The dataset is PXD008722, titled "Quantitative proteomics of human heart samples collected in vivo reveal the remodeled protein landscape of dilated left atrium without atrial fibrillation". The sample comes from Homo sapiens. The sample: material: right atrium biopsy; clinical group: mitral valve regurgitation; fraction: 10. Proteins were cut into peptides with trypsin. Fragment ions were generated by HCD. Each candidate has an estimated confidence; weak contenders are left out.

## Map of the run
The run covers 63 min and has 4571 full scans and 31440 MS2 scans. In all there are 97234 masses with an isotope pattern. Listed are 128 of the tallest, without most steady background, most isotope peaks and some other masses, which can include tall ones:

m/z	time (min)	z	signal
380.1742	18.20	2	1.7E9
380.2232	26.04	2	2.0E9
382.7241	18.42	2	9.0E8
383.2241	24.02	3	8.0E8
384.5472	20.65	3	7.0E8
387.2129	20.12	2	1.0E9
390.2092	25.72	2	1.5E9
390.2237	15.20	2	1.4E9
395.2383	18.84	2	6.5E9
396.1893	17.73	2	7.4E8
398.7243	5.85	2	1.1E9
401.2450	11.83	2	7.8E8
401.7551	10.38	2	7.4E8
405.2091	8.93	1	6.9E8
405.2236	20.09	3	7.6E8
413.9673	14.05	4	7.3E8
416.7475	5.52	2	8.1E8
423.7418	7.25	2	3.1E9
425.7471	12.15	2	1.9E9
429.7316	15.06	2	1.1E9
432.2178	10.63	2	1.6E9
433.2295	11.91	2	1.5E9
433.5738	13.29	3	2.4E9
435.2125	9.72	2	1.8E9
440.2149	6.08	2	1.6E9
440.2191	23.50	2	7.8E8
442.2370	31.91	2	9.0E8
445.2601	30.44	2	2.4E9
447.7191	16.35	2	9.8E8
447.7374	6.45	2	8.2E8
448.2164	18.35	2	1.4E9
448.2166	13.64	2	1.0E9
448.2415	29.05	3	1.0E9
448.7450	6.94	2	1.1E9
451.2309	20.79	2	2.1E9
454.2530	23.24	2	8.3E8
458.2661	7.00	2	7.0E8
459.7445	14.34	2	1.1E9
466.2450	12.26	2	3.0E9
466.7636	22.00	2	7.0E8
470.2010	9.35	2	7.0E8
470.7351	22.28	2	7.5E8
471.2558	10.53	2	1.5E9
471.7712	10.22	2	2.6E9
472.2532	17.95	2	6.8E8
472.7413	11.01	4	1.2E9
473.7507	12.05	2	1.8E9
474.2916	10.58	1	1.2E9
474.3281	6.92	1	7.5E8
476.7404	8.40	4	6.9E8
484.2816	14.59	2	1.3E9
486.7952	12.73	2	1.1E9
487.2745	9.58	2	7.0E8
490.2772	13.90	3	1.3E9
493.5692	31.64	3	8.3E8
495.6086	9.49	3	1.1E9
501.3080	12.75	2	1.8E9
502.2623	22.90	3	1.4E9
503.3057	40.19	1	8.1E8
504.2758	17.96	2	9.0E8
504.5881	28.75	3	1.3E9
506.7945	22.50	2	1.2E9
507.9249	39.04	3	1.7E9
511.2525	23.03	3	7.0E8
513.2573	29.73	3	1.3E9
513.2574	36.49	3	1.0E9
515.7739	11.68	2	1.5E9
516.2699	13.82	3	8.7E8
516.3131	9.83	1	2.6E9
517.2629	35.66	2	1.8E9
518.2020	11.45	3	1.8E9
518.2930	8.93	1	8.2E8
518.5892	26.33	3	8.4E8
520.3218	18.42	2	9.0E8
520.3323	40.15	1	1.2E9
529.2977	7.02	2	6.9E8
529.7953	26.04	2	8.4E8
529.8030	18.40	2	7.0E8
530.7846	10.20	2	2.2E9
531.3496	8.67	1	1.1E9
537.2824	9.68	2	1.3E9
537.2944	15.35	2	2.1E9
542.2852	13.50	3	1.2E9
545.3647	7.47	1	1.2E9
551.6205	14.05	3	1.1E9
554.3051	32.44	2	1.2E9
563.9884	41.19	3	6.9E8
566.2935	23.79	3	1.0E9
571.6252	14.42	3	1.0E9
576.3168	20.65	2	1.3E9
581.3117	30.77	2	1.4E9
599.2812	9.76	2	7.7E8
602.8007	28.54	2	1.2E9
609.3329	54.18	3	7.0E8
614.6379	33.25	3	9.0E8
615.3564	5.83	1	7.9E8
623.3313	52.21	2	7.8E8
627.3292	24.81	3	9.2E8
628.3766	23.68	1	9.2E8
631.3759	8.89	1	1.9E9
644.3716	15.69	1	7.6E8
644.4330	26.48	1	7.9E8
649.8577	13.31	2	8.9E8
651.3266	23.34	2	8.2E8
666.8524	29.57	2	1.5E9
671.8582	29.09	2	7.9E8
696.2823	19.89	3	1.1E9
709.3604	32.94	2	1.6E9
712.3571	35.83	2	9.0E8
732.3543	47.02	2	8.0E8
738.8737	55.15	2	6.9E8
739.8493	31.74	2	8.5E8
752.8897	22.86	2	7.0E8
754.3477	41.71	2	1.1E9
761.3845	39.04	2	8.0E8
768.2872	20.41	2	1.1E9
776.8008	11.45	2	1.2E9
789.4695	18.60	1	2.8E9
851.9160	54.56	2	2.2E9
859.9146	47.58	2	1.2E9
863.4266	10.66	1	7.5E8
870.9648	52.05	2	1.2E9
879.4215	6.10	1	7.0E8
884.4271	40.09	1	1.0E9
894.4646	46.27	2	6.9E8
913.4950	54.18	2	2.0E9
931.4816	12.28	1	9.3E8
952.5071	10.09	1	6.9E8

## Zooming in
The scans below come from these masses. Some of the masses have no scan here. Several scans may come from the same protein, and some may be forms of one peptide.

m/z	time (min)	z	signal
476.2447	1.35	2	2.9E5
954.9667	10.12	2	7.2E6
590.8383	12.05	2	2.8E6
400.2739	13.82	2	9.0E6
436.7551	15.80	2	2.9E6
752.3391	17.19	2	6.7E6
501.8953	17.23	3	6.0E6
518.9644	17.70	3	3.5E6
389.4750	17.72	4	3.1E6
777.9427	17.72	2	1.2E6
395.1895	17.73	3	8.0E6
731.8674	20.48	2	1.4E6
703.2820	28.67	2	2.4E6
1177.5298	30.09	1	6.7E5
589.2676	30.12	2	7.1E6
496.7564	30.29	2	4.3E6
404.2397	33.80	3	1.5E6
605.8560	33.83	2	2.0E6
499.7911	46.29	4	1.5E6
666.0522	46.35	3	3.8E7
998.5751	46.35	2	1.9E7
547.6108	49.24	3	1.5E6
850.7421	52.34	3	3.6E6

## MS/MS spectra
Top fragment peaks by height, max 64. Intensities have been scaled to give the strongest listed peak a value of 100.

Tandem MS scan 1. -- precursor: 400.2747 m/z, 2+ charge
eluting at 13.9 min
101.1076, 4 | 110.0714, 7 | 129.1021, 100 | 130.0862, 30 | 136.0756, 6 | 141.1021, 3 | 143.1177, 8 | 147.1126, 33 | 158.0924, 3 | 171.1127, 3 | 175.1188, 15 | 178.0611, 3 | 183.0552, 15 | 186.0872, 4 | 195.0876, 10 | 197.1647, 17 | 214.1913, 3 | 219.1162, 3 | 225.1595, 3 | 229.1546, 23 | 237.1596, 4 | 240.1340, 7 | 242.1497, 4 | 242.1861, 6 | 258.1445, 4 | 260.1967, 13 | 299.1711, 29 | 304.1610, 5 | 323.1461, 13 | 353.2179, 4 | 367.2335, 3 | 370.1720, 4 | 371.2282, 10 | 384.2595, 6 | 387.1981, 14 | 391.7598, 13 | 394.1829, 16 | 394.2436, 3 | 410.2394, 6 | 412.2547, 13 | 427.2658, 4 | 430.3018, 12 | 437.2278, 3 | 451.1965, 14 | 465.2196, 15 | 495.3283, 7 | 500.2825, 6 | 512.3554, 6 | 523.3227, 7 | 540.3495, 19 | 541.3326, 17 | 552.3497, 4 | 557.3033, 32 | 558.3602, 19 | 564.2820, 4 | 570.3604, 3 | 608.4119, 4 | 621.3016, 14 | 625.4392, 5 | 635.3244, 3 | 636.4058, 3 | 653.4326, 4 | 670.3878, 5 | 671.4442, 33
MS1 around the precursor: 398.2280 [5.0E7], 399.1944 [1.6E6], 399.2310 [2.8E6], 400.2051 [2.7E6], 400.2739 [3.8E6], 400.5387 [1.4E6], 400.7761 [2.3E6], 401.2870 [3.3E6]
Possible sequences:
#1 KLQGLLK (confidence 95%)
Annotated peaks:
| m/z | ion |
|---|---|
| 101.1076 | a1 |
| 129.1021 | y1-H2O |
| 130.0862 | y1-NH3 |
| 147.1126 | y1 |
| 214.1913 | a2 |
| 225.1595 | b2-NH3 |
| 242.1861 | b2 |
| 260.1967 | y2 |
| 299.1711 | internal LQG |
| 353.2179 | b3-NH3 |
| 391.7598 | precursor-NH3^2+ |
| 410.2394 | b4-NH3 |
| 412.2547 | internal LQGL |
| 427.2658 | b4 |
| 430.3018 | y4 |
| 512.3554 | a5 |
| 523.3227 | b5-NH3 |
| 540.3495 | b5 |
| 541.3326 | y5-NH3 |
| 558.3602 | y5 |
| 625.4392 | a6 |
| 636.4058 | b6-NH3 |
| 653.4326 | b6 |
| 671.4442 | y6 |

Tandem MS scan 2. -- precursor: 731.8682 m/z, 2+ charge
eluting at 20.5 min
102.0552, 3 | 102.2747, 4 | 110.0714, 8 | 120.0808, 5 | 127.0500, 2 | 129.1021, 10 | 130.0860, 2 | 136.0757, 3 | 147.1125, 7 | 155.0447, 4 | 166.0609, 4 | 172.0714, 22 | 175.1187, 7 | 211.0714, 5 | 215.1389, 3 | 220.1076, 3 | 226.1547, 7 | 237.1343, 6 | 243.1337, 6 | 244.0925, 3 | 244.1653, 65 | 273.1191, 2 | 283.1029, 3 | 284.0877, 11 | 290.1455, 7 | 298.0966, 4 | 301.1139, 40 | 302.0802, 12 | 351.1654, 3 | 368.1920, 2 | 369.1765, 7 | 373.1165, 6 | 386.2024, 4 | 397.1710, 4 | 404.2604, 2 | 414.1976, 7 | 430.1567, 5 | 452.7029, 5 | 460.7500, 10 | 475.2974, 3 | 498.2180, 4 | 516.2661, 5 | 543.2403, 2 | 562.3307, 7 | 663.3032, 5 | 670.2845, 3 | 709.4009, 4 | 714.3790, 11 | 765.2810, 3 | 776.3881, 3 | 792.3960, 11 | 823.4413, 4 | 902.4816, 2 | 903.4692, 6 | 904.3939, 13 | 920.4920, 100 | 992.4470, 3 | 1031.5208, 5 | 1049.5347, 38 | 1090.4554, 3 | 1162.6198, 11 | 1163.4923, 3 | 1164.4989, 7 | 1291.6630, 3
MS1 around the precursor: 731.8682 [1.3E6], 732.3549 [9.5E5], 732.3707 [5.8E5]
Possible sequences:
#1 GNEIEPNFSATRK (confidence 99%)
Annotated peaks:
| m/z | ion |
|---|---|
| 102.0552 | imm. E |
| 120.0808 | imm. F |
| 129.1021 | y1-H2O |
| 130.0860 | y1-NH3 |
| 147.1125 | y1 |
| 155.0447 | b2-NH3 |
| 172.0714 | b2 |
| 215.1389 | internal EI-CO |
| 243.1337 | internal EI |
| 244.0925 | internal NE |
| 273.1191 | a3 |
| 283.1029 | b3-H2O |
| 284.0877 | b3-NH3 |
| 301.1139 | b3 |
| 386.2024 | a4 |
| 397.1710 | b4-NH3 |
| 404.2604 | y3 |
| 414.1976 | b4 |
| 460.7500 | y8^2+ |
| 475.2974 | y4 |
| 516.2661 | y9-H2O^2+ |
| 543.2403 | b5 |
| 562.3307 | y5 |
| 709.4009 | y6 |
| 823.4413 | y7 |
| 902.4816 | y8-H2O |
| 903.4692 | y8-NH3 |
| 920.4920 | y8 |
| 1031.5208 | y9-H2O |
| 1049.5347 | y9 |
| 1162.6198 | y10 |
| 1291.6630 | y11 |

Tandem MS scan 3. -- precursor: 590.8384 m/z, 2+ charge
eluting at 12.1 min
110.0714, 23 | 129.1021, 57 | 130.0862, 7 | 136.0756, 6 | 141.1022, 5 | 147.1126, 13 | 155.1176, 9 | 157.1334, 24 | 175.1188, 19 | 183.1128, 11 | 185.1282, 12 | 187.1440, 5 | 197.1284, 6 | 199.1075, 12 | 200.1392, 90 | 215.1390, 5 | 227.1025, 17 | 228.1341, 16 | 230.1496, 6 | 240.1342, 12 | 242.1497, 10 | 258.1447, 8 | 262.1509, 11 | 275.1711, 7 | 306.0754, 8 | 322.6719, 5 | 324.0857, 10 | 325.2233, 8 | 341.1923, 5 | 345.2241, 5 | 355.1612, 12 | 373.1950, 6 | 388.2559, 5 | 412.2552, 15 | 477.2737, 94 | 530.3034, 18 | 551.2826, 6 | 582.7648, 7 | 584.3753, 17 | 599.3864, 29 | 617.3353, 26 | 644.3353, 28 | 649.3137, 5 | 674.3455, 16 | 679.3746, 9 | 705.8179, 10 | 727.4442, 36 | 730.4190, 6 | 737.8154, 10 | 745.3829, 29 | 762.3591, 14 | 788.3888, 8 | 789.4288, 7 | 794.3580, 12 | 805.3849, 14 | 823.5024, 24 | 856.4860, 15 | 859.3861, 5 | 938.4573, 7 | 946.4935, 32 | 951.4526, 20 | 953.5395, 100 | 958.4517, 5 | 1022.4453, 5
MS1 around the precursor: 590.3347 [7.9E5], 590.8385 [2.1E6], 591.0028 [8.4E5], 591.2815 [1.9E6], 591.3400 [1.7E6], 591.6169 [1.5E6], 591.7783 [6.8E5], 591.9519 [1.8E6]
Possible sequences:
#1 NIPQ(+0.98)GAPVKQK (confidence 99%)
Annotated peaks:
| m/z | ion |
|---|---|
| 129.1021 | y1-H2O |
| 130.0862 | y1-NH3 |
| 147.1126 | y1 |
| 200.1392 | a2 |
| 228.1341 | b2 |
| 258.1447 | y2-NH3 |
| 275.1711 | y2 |
| 325.2233 | internal PVK |
| 355.1612 | internal PQ(+0.98)GA |
| 477.2737 | y9^2+ |
| 551.2826 | internal PQ(+0.98)GAPV |
| 599.3864 | y5 |
| 727.4442 | y7 |
| 856.4860 | y8 |
| 953.5395 | y9 |

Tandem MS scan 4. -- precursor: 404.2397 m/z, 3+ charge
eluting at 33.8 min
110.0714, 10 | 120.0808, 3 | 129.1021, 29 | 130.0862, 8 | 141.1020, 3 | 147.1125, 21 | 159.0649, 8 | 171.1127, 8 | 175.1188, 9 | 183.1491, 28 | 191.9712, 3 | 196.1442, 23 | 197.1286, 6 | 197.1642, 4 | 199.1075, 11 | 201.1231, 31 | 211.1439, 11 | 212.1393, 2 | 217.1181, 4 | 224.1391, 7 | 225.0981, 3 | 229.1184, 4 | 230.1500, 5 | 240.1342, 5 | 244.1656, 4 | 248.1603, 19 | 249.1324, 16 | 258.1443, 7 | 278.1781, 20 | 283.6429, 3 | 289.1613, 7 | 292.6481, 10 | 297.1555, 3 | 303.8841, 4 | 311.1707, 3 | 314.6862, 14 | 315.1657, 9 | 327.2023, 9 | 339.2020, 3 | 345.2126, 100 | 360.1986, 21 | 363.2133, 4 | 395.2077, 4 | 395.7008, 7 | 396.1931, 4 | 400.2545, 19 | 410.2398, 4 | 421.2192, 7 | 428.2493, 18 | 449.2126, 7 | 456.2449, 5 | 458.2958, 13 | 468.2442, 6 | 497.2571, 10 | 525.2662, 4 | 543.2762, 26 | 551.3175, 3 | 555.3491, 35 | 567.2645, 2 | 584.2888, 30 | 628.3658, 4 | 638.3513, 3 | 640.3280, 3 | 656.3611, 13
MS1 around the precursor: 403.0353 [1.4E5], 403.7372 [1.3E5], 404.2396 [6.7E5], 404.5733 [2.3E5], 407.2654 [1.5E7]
Possible sequences:
#1 DIKEGIPLPTK (confidence 99%)
Annotated peaks:
| m/z | ion |
|---|---|
| 129.1021 | y1-H2O |
| 130.0862 | y1-NH3 |
| 147.1125 | y1 |
| 171.1127 | internal GI |
| 183.1491 | internal IP-CO |
| 199.1075 | internal PT |
| 201.1231 | a2 |
| 211.1439 | internal IP |
| 229.1184 | b2 |
| 230.1500 | y2-H2O |
| 240.1342 | internal KE-H2O |
| 248.1603 | y2 |
| 258.1443 | internal KE |
| 278.1781 | y5^2+ |
| 297.1555 | internal KEG-H2O |
| 315.1657 | internal KEG |
| 327.2023 | y3-H2O |
| 339.2020 | b3-H2O |
| 345.2126 | y3 |
| 428.2493 | internal IKEG |
| 458.2958 | y4 |
| 468.2442 | b4-H2O |
| 525.2662 | b5-H2O |
| 543.2762 | b5 |
| 555.3491 | y5 |
| 628.3658 | a6 |
| 638.3513 | b6-H2O |
| 656.3611 | b6 |

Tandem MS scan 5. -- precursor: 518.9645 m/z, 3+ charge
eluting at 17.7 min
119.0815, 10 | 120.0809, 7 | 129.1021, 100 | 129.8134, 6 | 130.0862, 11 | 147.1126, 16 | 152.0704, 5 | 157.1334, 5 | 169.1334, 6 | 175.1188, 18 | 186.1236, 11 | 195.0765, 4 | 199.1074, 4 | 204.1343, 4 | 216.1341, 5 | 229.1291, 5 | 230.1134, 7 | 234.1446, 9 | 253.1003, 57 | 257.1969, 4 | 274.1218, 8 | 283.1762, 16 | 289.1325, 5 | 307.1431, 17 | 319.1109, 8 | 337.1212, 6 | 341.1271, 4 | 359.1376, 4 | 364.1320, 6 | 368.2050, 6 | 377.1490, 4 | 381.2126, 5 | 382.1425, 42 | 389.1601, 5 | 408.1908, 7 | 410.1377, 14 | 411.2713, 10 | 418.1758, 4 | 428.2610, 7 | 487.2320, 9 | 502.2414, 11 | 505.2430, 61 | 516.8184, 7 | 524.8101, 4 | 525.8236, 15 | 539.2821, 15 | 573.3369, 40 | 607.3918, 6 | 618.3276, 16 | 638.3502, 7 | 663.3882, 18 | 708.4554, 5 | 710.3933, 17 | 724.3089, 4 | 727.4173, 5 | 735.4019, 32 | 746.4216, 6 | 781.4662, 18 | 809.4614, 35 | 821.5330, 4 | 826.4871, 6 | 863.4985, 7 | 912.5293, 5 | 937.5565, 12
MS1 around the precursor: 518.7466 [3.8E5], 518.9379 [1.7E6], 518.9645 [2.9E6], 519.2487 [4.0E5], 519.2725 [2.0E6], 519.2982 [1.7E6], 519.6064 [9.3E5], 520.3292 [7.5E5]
Possible sequences:
#1 TQARPVGVKIPTC(+57.02)K (confidence 99%)
Annotated peaks:
| m/z | ion |
|---|---|
| 129.1021 | y1-H2O |
| 130.0862 | y1-NH3 |
| 147.1126 | y1 |
| 229.1291 | b4^2+ |
| 230.1134 | b2 |
| 289.1325 | y2-H2O |
| 307.1431 | y2 |
| 341.1271 | internal PTC(+57.02)-H2O |
| 359.1376 | internal PTC(+57.02) |
| 408.1908 | y3 |
| 487.2320 | y4-H2O |
| 505.2430 | y4 |
| 516.8184 | b10-H2O^2+ |
| 525.8236 | b10^2+ |
| 618.3276 | y5 |
| 663.3882 | y12^2+ |
| 710.3933 | b7 |
| 727.4173 | y13^2+ |
| 746.4216 | y6 |
| 781.4662 | a8 |
| 809.4614 | b8 |
| 937.5565 | b9 |

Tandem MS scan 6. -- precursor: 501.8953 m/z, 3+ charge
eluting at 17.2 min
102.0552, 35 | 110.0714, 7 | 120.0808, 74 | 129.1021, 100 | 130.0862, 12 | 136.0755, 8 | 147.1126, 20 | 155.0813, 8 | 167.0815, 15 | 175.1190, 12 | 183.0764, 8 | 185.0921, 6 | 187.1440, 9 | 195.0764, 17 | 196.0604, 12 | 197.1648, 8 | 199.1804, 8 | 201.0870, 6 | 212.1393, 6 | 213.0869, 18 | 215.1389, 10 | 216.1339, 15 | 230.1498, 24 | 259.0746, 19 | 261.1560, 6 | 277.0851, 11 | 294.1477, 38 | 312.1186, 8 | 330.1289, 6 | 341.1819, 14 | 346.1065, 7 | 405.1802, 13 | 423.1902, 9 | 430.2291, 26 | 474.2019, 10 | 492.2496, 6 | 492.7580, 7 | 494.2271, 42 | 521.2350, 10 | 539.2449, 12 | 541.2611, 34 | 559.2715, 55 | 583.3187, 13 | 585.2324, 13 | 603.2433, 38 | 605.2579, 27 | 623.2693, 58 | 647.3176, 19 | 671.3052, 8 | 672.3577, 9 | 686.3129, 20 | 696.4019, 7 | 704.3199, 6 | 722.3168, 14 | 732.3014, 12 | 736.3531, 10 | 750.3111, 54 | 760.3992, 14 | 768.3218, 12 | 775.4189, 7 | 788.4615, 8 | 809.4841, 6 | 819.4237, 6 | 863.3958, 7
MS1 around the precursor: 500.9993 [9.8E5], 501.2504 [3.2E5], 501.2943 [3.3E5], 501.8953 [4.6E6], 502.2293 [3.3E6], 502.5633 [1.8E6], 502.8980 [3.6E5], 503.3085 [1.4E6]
Possible sequences:
#1 EM(+15.99)SKEFIEAEM(+15.99)K (confidence 99%)
Annotated peaks:
| m/z | ion |
|---|---|
| 102.0552 | a1 |
| 120.0808 | imm. F |
| 129.1021 | y1-H2O |
| 130.0862 | y1-NH3 |
| 147.1126 | y1 |
| 183.0764 | internal EA-H2O |
| 201.0870 | internal EA |
| 213.0869 | b2-CH4SO |
| 216.1339 | internal SK |
| 230.1498 | y2-CH4SO |
| 259.0746 | b2-H2O |
| 277.0851 | b2 |
| 294.1477 | y2 |
| 312.1186 | internal EAE-H2O |
| 330.1289 | internal EAE |
| 346.1065 | b3-H2O |
| 405.1802 | y3-H2O |
| 423.1902 | y3 |
| 430.2291 | y4-CH4SO |
| 474.2019 | b4-H2O |
| 494.2271 | y4 |
| 559.2715 | y5-CH4SO |
| 603.2433 | b5-H2O |
| 605.2579 | y5-H2O |
| 623.2693 | y5 |
| 672.3577 | y6-CH4SO |
| 704.3199 | b6-CH4SO |
| 736.3531 | y6 |
| 750.3111 | b6-H2O |
| 768.3218 | b6 |
| 819.4237 | y7-CH4SO |
| 863.3958 | b7-H2O |

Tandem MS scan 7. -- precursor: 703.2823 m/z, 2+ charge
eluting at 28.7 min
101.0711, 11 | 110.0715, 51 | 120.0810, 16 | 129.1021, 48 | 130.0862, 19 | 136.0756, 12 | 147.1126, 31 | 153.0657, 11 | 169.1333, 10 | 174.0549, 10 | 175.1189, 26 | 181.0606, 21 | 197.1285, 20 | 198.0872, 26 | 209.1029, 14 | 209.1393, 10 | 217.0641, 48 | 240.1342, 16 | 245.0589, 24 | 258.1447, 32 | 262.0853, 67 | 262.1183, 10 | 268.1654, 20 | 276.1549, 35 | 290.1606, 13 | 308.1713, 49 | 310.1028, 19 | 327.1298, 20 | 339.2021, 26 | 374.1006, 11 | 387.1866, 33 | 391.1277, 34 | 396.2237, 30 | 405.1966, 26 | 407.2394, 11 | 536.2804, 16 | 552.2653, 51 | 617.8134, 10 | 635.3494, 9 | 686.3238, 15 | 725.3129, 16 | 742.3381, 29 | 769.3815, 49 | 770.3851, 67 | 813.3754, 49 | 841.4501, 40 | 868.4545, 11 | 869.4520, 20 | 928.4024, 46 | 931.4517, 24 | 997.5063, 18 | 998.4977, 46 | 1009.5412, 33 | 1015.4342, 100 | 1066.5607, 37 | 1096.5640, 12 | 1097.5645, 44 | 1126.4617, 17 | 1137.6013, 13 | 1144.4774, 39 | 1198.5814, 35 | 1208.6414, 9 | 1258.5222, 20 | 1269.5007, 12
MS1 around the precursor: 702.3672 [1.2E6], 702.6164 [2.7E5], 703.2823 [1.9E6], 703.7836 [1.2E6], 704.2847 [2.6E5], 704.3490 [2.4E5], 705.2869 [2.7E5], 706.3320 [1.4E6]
Possible sequences:
#1 M(+15.99)NESDAW(+3.99)FEEK (confidence 90%)
Annotated peaks:
| m/z | ion |
|---|---|
| 120.0810 | imm. F |
| 129.1021 | y1-H2O |
| 130.0862 | y1-NH3 |
| 147.1126 | y1 |
| 198.0872 | b2-CH4SO |
| 245.0589 | b2-NH3 |
| 258.1447 | y2-H2O |
| 262.0853 | b2 |
| 276.1549 | y2 |
| 327.1298 | b3-CH4SO |
| 374.1006 | b3-NH3 |
| 387.1866 | y3-H2O |
| 391.1277 | b3 |
| 405.1966 | y3 |
| 552.2653 | y4 |
| 725.3129 | y5-NH3 |
| 742.3381 | y5 |
| 813.3754 | y6 |
| 928.4024 | y7 |
| 1015.4342 | y8 |
| 1126.4617 | y9-H2O |
| 1144.4774 | y9 |
| 1258.5222 | y10 |

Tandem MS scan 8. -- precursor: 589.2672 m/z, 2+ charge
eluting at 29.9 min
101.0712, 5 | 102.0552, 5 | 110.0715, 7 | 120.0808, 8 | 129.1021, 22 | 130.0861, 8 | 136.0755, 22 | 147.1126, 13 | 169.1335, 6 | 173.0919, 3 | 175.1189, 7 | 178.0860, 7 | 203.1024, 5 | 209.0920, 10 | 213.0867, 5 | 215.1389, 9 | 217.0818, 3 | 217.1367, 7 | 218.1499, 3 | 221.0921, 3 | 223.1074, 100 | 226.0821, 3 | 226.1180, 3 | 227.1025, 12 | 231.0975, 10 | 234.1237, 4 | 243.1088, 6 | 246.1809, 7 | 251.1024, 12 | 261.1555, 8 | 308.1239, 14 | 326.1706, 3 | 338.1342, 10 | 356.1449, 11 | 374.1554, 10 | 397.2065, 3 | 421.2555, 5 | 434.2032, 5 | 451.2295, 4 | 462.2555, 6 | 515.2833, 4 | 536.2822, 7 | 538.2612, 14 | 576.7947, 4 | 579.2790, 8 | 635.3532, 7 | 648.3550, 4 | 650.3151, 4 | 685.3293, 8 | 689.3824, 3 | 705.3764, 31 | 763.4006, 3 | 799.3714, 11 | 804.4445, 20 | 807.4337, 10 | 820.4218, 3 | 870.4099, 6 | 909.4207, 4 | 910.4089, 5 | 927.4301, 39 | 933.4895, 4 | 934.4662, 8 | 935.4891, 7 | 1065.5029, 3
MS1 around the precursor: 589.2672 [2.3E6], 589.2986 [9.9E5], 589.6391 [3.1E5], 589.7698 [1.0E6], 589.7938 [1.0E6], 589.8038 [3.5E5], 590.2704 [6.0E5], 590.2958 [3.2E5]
Possible sequences:
#1 SYGANFSW(+3.99)NK (confidence 90%)
Annotated peaks:
| m/z | ion |
|---|---|
| 120.0808 | imm. F |
| 129.1021 | y1-H2O |
| 130.0861 | y1-NH3 |
| 136.0755 | imm. Y |
| 147.1126 | y1 |
| 221.0921 | internal YG |
| 223.1074 | a2 |
| 243.1088 | internal GAN |
| 251.1024 | b2 |
| 261.1555 | y2 |
| 308.1239 | b3 |
| 434.2032 | y3-NH3 |
| 451.2295 | y3 |
| 538.2612 | y4 |
| 685.3293 | y5 |
| 799.3714 | y6 |
| 870.4099 | y7 |
| 909.4207 | y8-H2O |
| 910.4089 | y8-NH3 |
| 927.4301 | y8 |

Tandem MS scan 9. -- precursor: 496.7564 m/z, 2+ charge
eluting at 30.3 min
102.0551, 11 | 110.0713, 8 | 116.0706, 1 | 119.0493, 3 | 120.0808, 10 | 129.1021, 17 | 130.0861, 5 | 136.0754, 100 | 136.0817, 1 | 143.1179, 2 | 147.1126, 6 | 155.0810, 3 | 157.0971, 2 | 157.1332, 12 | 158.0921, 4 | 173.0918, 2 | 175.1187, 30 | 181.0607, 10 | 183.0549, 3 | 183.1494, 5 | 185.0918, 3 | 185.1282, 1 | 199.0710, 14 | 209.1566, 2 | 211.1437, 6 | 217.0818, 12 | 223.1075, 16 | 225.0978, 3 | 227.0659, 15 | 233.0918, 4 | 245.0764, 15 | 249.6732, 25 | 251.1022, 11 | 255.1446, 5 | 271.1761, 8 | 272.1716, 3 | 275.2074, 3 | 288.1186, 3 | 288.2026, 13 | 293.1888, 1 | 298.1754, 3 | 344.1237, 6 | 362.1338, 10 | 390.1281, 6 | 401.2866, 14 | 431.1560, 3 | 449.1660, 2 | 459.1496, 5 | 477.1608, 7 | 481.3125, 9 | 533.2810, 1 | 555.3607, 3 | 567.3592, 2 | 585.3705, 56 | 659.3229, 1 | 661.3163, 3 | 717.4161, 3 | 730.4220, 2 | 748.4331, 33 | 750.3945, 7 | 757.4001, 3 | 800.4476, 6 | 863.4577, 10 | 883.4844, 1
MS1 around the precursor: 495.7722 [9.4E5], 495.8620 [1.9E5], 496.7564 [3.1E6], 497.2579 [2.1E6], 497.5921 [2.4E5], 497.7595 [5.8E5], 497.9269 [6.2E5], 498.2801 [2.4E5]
Possible sequences:
#1 EDYSPLIR (confidence 99%)
Annotated peaks:
| m/z | ion |
|---|---|
| 102.0551 | a1 |
| 136.0754 | imm. Y |
| 157.0971 | internal SP-CO |
| 158.0921 | y1-NH3 |
| 175.1187 | y1 |
| 183.1494 | internal PL-CO |
| 185.0918 | internal SP |
| 211.1437 | internal PL |
| 217.0818 | a2 |
| 223.1075 | internal YS-CO |
| 227.0659 | b2-H2O |
| 233.0918 | internal YS-H2O |
| 245.0764 | b2 |
| 249.6732 | y4^2+ |
| 251.1022 | internal YS |
| 271.1761 | y2-NH3 |
| 288.2026 | y2 |
| 293.1888 | y5^2+ |
| 298.1754 | internal SPL |
| 390.1281 | b3-H2O |
| 401.2866 | y3 |
| 477.1608 | b4-H2O |
| 481.3125 | y4-NH3 |
| 567.3592 | y5-H2O |
| 585.3705 | y5 |
| 730.4220 | y6-H2O |
| 748.4331 | y6 |
| 863.4577 | y7 |

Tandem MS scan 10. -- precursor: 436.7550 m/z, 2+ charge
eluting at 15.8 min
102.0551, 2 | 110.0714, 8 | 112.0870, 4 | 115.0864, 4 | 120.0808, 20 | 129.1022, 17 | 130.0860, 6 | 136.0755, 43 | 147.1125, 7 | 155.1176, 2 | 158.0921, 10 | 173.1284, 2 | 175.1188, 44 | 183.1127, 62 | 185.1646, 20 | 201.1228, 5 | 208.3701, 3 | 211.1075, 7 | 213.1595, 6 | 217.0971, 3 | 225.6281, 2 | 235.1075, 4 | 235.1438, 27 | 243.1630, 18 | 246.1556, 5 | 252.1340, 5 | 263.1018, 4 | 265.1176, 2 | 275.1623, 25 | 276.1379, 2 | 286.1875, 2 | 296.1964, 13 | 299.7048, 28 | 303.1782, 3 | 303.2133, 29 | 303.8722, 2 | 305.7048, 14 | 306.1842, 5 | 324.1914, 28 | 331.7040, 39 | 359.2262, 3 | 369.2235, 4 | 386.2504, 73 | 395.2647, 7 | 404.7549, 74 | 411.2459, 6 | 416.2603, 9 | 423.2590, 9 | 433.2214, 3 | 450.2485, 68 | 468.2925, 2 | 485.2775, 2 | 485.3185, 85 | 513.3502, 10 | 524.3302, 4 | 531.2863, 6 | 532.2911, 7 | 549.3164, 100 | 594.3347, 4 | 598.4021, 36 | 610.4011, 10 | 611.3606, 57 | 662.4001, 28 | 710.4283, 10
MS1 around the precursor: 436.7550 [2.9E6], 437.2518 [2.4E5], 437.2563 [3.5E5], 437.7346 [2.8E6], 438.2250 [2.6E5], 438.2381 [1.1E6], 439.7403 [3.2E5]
Possible sequences:
#1 (-17.03)-QVIVM(+15.99)KR (confidence 99%)
Annotated peaks:
| m/z | ion |
|---|---|
| 112.0870 | imm. R-NH3 |
| 158.0921 | y1-NH3 |
| 175.1188 | y1 |
| 183.1127 | a2 |
| 185.1646 | internal VI-CO |
| 211.1075 | b2 |
| 213.1595 | internal VI |
| 243.1630 | y4-CH4SO^2+ |
| 275.1623 | y4^2+ |
| 276.1379 | internal M(+15.99)K |
| 286.1875 | y2-NH3 |
| 296.1964 | a3 |
| 299.7048 | y5-CH4SO^2+ |
| 303.2133 | y2 |
| 306.1842 | b3-H2O |
| 324.1914 | b3 |
| 331.7040 | y5^2+ |
| 386.2504 | y3-CH4SO |
| 395.2647 | a4 |
| 404.7549 | precursor-CH4SO^2+ |
| 423.2590 | b4 |
| 433.2214 | y3-NH3 |
| 450.2485 | y3 |
| 485.3185 | y4-CH4SO |
| 532.2911 | y4-NH3 |
| 549.3164 | y4 |
| 598.4021 | y5-CH4SO |
| 662.4001 | y5 |

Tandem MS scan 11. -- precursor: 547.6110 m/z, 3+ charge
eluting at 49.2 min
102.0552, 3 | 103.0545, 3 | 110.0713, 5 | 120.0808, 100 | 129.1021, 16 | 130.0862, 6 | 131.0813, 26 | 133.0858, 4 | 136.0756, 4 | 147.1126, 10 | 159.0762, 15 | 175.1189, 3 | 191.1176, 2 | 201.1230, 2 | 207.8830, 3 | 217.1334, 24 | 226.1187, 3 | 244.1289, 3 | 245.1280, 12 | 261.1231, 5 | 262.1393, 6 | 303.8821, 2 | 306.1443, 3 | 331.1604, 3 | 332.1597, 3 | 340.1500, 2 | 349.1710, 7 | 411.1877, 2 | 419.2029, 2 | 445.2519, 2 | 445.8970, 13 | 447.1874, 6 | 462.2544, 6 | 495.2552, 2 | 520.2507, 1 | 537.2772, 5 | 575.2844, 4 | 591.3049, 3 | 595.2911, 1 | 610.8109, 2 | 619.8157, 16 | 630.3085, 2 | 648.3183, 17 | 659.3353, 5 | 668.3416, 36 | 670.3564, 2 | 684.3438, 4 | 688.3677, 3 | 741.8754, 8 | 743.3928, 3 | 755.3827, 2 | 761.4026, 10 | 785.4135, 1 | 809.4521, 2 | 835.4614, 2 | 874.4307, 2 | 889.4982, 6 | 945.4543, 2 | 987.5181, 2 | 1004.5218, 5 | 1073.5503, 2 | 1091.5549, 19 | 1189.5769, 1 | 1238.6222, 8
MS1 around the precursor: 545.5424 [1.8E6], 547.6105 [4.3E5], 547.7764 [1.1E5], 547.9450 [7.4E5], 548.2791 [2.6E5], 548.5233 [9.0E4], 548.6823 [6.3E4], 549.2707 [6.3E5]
Possible sequences:
#1 SAFPFSDKLGELSDK (confidence 99%)
Annotated peaks:
| m/z | ion |
|---|---|
| 102.0552 | imm. E |
| 120.0808 | imm. F |
| 129.1021 | y1-H2O |
| 130.0862 | y1-NH3 |
| 131.0813 | a2 |
| 147.1126 | y1 |
| 159.0762 | b2 |
| 201.1230 | internal LS |
| 217.1334 | internal FP-CO |
| 244.1289 | y2-H2O |
| 245.1280 | internal FP |
| 262.1393 | y2 |
| 306.1443 | b3 |
| 331.1604 | y3-H2O |
| 332.1597 | internal PFS |
| 349.1710 | y3 |
| 445.2519 | y8^2+ |
| 445.8970 | y12^3+ |
| 447.1874 | internal PFSD |
| 462.2544 | y4 |
| 537.2772 | y10-H2O^2+ |
| 575.2844 | internal PFSDK |
| 610.8109 | y11-H2O^2+ |
| 619.8157 | y11^2+ |
| 630.3085 | y6-H2O |
| 648.3183 | y6 |
| 659.3353 | y12-H2O^2+ |
| 668.3416 | y12^2+ |
| 688.3677 | internal PFSDKL |
| 741.8754 | y13^2+ |
| 743.3928 | y7-H2O |
| 761.4026 | y7 |
| 889.4982 | y8 |
| 1004.5218 | y9 |
| 1073.5503 | y10-H2O |
| 1091.5549 | y10 |
| 1238.6222 | y11 |

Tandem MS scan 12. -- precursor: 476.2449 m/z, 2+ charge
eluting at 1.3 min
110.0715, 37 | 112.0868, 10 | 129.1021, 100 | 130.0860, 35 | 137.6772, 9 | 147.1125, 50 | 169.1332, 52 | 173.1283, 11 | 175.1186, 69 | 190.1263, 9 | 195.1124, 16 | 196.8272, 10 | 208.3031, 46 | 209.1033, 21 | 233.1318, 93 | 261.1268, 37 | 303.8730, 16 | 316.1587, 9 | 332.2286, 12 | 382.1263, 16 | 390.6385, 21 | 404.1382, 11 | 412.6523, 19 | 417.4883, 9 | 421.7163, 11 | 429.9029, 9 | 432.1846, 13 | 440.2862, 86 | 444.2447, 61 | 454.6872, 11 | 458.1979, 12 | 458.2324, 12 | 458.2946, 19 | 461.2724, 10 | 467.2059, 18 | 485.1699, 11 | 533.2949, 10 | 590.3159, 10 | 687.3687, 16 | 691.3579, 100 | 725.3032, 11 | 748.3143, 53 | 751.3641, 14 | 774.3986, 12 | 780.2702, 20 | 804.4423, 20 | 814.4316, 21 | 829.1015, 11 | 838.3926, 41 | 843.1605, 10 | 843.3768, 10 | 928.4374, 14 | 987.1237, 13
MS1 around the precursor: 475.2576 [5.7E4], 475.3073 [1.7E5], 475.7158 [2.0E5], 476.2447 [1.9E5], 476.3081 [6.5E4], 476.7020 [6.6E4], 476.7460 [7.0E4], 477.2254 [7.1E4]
Possible sequences:
#1 M(+15.99)LTEQ(+0.98)GKK (confidence 95%)
Annotated peaks:
| m/z | ion |
|---|---|
| 129.1021 | y1-H2O |
| 130.0860 | y1-NH3 |
| 147.1125 | y1 |
| 233.1318 | a2 |
| 261.1268 | b2 |
| 332.2286 | y3 |
| 444.2447 | y4-NH3 |
| 461.2724 | y4 |
| 590.3159 | y5 |
| 691.3579 | y6 |
| 804.4423 | y7 |

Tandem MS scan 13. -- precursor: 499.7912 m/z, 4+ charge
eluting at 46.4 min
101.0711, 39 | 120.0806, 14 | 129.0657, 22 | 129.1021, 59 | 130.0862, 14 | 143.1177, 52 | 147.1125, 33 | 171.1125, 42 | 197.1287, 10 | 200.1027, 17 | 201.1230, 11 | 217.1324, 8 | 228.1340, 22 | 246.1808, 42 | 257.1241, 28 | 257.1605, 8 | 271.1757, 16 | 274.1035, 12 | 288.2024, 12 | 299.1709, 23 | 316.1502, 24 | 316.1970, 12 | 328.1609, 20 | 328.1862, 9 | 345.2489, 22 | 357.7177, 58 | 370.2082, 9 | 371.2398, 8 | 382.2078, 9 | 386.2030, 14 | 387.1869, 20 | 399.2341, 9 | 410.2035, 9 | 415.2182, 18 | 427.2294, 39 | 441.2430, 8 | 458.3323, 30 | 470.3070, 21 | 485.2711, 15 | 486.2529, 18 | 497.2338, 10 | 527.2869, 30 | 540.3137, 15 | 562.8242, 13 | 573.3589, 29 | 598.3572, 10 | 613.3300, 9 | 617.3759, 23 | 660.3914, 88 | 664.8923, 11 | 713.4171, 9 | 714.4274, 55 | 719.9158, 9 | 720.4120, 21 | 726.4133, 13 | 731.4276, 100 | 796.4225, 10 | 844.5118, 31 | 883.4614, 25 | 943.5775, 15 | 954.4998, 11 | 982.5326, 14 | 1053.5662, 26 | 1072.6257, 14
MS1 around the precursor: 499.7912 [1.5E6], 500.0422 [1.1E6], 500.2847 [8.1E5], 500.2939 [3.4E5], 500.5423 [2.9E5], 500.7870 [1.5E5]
Possible sequences:
#1 VAGAQIQGAKEVLASDLVVK (confidence 99%)
Annotated peaks:
| m/z | ion |
|---|---|
| 101.0711 | imm. Q |
| 129.0657 | internal AG |
| 129.1021 | y1-H2O |
| 130.0862 | y1-NH3 |
| 143.1177 | a2 |
| 147.1125 | y1 |
| 171.1125 | b2 |
| 200.1027 | internal AQ |
| 228.1340 | b3 |
| 246.1808 | y2 |
| 257.1241 | internal GAQ |
| 257.1605 | internal GAK |
| 271.1757 | a4 |
| 274.1035 | internal ASD |
| 299.1709 | b4 |
| 316.1502 | internal SDL |
| 328.1609 | internal AGAQ |
| 328.1862 | internal DLV |
| 345.2489 | y3 |
| 370.2082 | internal QIQ |
| 386.2030 | internal GAKE |
| 387.1869 | internal LASD |
| 399.2341 | a5 |
| 410.2035 | b5-NH3 |
| 415.2182 | internal SDLV |
| 427.2294 | b5 |
| 441.2430 | internal AQIQ |
| 458.3323 | y4 |
| 527.2869 | b11^2+ |
| 540.3137 | b6 |
| 573.3589 | y5 |
| 660.3914 | y6 |
| 664.8923 | y13^2+ |
| 713.4171 | y7-H2O |
| 719.9158 | y14-H2O^2+ |
| 720.4120 | y14-NH3^2+ |
| 731.4276 | y7 |
| 796.4225 | b9 |
| 844.5118 | y8 |
| 943.5775 | y9 |
| 1053.5662 | b11 |
| 1072.6257 | y10 |
Probable second peptide in the scan: GDLPFVVPR (2+), giving y3 371.2398, y4 470.3070, y5 617.3759, y6 714.4274

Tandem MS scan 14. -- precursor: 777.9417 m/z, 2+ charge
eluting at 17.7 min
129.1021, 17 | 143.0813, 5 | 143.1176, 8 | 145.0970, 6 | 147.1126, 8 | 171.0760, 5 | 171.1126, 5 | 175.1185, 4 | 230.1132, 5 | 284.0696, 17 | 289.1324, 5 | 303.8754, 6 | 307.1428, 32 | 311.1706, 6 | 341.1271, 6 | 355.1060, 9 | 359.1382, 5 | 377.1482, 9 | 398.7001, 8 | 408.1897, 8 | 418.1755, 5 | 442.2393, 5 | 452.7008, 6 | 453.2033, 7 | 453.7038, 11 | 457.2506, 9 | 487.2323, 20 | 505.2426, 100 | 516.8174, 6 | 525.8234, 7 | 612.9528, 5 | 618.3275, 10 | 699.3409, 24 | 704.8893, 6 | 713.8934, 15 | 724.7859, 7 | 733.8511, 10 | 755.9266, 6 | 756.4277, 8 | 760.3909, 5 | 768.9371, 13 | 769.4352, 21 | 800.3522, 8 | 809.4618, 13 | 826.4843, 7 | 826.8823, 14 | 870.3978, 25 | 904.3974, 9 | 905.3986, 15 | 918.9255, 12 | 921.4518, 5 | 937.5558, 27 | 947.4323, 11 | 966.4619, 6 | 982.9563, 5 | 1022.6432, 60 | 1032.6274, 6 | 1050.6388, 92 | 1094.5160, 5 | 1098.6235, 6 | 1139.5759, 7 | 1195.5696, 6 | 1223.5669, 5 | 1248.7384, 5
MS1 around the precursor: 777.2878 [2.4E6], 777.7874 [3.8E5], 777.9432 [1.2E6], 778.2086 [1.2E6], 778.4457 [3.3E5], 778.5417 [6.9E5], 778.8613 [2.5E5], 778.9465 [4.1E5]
Same neutral mass as scan 5, at another charge and at about the same time. Shared peaks include that scan's b8, b9, b10^2+, y1, y2, y3, y4 and y5.
Possible sequences:
#1 TQARPVGVKIPTC(+57.02)K (confidence 99%)
Annotated peaks:
| m/z | ion |
|---|---|
| 129.1021 | y1-H2O |
| 147.1126 | y1 |
| 230.1132 | b2 |
| 289.1324 | y2-H2O |
| 307.1428 | y2 |
| 341.1271 | internal PTC(+57.02)-H2O |
| 359.1382 | internal PTC(+57.02) |
| 408.1897 | y3 |
| 457.2506 | b4 |
| 487.2323 | y4-H2O |
| 505.2426 | y4 |
| 516.8174 | b10-H2O^2+ |
| 525.8234 | b10^2+ |
| 618.3275 | y5 |
| 704.8893 | b13^2+ |
| 768.9371 | precursor-H2O^2+ |
| 769.4352 | precursor-NH3^2+ |
| 809.4618 | b8 |
| 937.5558 | b9 |
| 1022.6432 | a10 |
| 1032.6274 | b10-H2O |
| 1050.6388 | b10 |
| 1098.6235 | y10 |
| 1248.7384 | b12 |

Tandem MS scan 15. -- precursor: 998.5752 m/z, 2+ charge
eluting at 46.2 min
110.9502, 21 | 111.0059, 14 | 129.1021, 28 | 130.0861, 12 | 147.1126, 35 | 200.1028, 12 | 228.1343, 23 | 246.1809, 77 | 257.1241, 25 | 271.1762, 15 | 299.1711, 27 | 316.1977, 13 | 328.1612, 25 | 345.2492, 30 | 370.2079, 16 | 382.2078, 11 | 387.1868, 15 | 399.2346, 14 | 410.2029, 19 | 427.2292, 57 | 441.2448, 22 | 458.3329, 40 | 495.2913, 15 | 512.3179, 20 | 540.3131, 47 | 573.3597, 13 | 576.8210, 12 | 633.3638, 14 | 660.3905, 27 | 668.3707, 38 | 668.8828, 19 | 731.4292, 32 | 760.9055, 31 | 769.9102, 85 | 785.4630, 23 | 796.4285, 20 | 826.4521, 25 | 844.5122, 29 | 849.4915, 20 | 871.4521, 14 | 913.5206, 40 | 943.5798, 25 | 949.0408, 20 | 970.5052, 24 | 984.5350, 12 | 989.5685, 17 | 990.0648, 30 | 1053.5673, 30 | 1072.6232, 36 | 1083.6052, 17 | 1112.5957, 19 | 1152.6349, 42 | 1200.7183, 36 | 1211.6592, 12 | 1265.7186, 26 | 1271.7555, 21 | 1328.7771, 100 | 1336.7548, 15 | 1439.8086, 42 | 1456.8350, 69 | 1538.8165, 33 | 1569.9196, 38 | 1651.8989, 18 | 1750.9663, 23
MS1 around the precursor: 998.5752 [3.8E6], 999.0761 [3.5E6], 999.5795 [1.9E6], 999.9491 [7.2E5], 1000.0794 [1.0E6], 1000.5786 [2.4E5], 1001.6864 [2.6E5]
Same neutral mass as scan 13, in a different charge state and at about the same time. Recurring here: that scan's y3, y4, y5, y6, y7, y8, y9 and y10.
Possible sequences:
#1 VAGAQIQGAKEVLASDLVVK (confidence 99%)
Annotated peaks:
| m/z | ion |
|---|---|
| 129.1021 | y1-H2O |
| 130.0861 | y1-NH3 |
| 147.1126 | y1 |
| 200.1028 | internal AQ |
| 228.1343 | b3 |
| 246.1809 | y2 |
| 257.1241 | internal GAQ |
| 271.1762 | a4 |
| 299.1711 | b4 |
| 328.1612 | internal AGAQ |
| 345.2492 | y3 |
| 370.2079 | internal QIQ |
| 387.1868 | internal LASD |
| 399.2346 | a5 |
| 410.2029 | b5-NH3 |
| 427.2292 | b5 |
| 441.2448 | internal AQIQ |
| 458.3329 | y4 |
| 512.3179 | a6 |
| 540.3131 | b6 |
| 573.3597 | y5 |
| 576.8210 | b12^2+ |
| 633.3638 | b13^2+ |
| 660.3905 | y6 |
| 668.3707 | b7 |
| 668.8828 | b14^2+ |
| 731.4292 | y7 |
| 760.9055 | b16-H2O^2+ |
| 769.9102 | b16^2+ |
| 785.4630 | y15^2+ |
| 796.4285 | b9 |
| 826.4521 | b17^2+ |
| 844.5122 | y8 |
| 849.4915 | y16^2+ |
| 913.5206 | y18^2+ |
| 943.5798 | y9 |
| 949.0408 | y19^2+ |
| 989.5685 | precursor-H2O^2+ |
| 990.0648 | precursor-NH3^2+ |
| 1053.5673 | b11 |
| 1072.6232 | y10 |
| 1152.6349 | b12 |
| 1200.7183 | y11 |
| 1265.7186 | b13 |
| 1271.7555 | y12 |
| 1328.7771 | y13 |
| 1336.7548 | b14 |
| 1439.8086 | y14-NH3 |
| 1456.8350 | y14 |
| 1538.8165 | b16 |
| 1569.9196 | y15 |
| 1651.8989 | b17 |
| 1750.9663 | b18 |

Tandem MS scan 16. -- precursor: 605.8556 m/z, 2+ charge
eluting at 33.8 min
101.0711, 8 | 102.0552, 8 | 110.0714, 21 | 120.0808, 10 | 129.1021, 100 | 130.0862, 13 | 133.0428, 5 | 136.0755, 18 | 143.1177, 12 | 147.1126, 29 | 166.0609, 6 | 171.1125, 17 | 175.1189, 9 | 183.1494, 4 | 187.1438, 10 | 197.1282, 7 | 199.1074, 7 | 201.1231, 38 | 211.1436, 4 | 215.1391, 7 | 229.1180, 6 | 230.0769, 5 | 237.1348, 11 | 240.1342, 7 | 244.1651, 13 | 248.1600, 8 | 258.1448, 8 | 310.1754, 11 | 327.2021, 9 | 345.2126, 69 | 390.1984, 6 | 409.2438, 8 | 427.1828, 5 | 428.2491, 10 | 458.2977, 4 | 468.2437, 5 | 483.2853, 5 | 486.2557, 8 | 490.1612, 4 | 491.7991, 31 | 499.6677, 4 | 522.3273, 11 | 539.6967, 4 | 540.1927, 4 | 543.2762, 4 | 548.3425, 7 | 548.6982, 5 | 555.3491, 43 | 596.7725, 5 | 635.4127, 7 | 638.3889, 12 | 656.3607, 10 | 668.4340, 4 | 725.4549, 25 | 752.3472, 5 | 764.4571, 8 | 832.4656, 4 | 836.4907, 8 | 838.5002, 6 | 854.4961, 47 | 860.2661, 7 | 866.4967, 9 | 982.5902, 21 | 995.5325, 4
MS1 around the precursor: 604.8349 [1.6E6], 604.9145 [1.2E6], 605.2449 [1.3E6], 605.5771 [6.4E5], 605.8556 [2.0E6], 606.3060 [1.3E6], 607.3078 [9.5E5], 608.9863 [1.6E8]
The same neutral mass as scan 4, at another charge and at about the same time. Recurring here: scan 4's b2, b5, b6, y1, y2, y3, y4 and y5.
Possible sequences:
#1 DIKEGIPLPTK (confidence 99%)
Annotated peaks:
| m/z | ion |
|---|---|
| 102.0552 | imm. E |
| 129.1021 | y1-H2O |
| 130.0862 | y1-NH3 |
| 143.1177 | internal GI-CO |
| 147.1126 | y1 |
| 171.1125 | internal GI |
| 183.1494 | internal IP-CO |
| 199.1074 | internal PT |
| 201.1231 | a2 |
| 211.1436 | internal IP |
| 229.1180 | b2 |
| 240.1342 | internal KE-H2O |
| 248.1600 | y2 |
| 258.1448 | internal KE |
| 327.2021 | y3-H2O |
| 345.2126 | y3 |
| 409.2438 | internal PLPT |
| 428.2491 | internal IKEG |
| 458.2977 | y4 |
| 468.2437 | b4-H2O |
| 483.2853 | y9-NH3^2+ |
| 486.2557 | b4 |
| 491.7991 | y9^2+ |
| 543.2762 | b5 |
| 548.3425 | y10^2+ |
| 555.3491 | y5 |
| 656.3607 | b6 |
| 668.4340 | y6 |
| 725.4549 | y7 |
| 836.4907 | y8-H2O |
| 838.5002 | a8 |
| 854.4961 | y8 |
| 866.4967 | b8 |
| 982.5902 | y9 |

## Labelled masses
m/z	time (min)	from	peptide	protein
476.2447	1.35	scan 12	M(+15.99)LTEQ(+0.98)GKK	NNT
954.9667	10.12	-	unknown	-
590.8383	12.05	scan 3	NIPQ(+0.98)GAPVKQK	NNT
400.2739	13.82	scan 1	KLQGLLK	NNT (or a close relative)
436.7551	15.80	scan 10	(-17.03)-QVIVM(+15.99)KR	NNT
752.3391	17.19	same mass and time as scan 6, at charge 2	EM(+15.99)SKEFIEAEM(+15.99)K	NNT
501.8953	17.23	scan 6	EM(+15.99)SKEFIEAEM(+15.99)K	NNT
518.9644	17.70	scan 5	TQARPVGVKIPTC(+57.02)K	AHSA1
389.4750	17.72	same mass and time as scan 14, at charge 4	TQARPVGVKIPTC(+57.02)K	AHSA1
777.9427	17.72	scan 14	TQARPVGVKIPTC(+57.02)K	AHSA1
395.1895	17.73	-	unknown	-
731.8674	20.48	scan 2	GNEIEPNFSATRK	ARPIN
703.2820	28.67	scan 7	M(+15.99)NESDAW(+3.99)FEEK	SNX2
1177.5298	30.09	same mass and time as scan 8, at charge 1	SYGANFSW(+3.99)NK	NDUFS4
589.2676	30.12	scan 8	SYGANFSW(+3.99)NK	NDUFS4
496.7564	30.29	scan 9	EDYSPLIR	UBE3A
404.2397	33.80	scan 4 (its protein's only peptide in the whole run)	DIKEGIPLPTK	MRPL11 (rests on one peptide)
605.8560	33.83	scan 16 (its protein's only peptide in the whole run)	DIKEGIPLPTK	MRPL11 (rests on one peptide)
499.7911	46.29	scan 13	VAGAQIQGAKEVLASDLVVK	NNT
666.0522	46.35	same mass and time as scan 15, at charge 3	VAGAQIQGAKEVLASDLVVK	NNT
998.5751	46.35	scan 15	VAGAQIQGAKEVLASDLVVK	NNT
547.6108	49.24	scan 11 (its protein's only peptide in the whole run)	SAFPFSDKLGELSDK	CLINT1 (rests on one peptide)
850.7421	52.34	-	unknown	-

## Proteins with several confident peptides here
- Scans 1, 3, 6, 10, 12, 13 and 15: 6 peptides of NAD(P) transhydrogenase, mitochondrial (NNT, Q13423). These scans cover residues 108-127, 291-302, 443-453, 762-768, 950-957 and 1037-1043 of its 1086 residues. 1 of the peptides could also come from a close relative.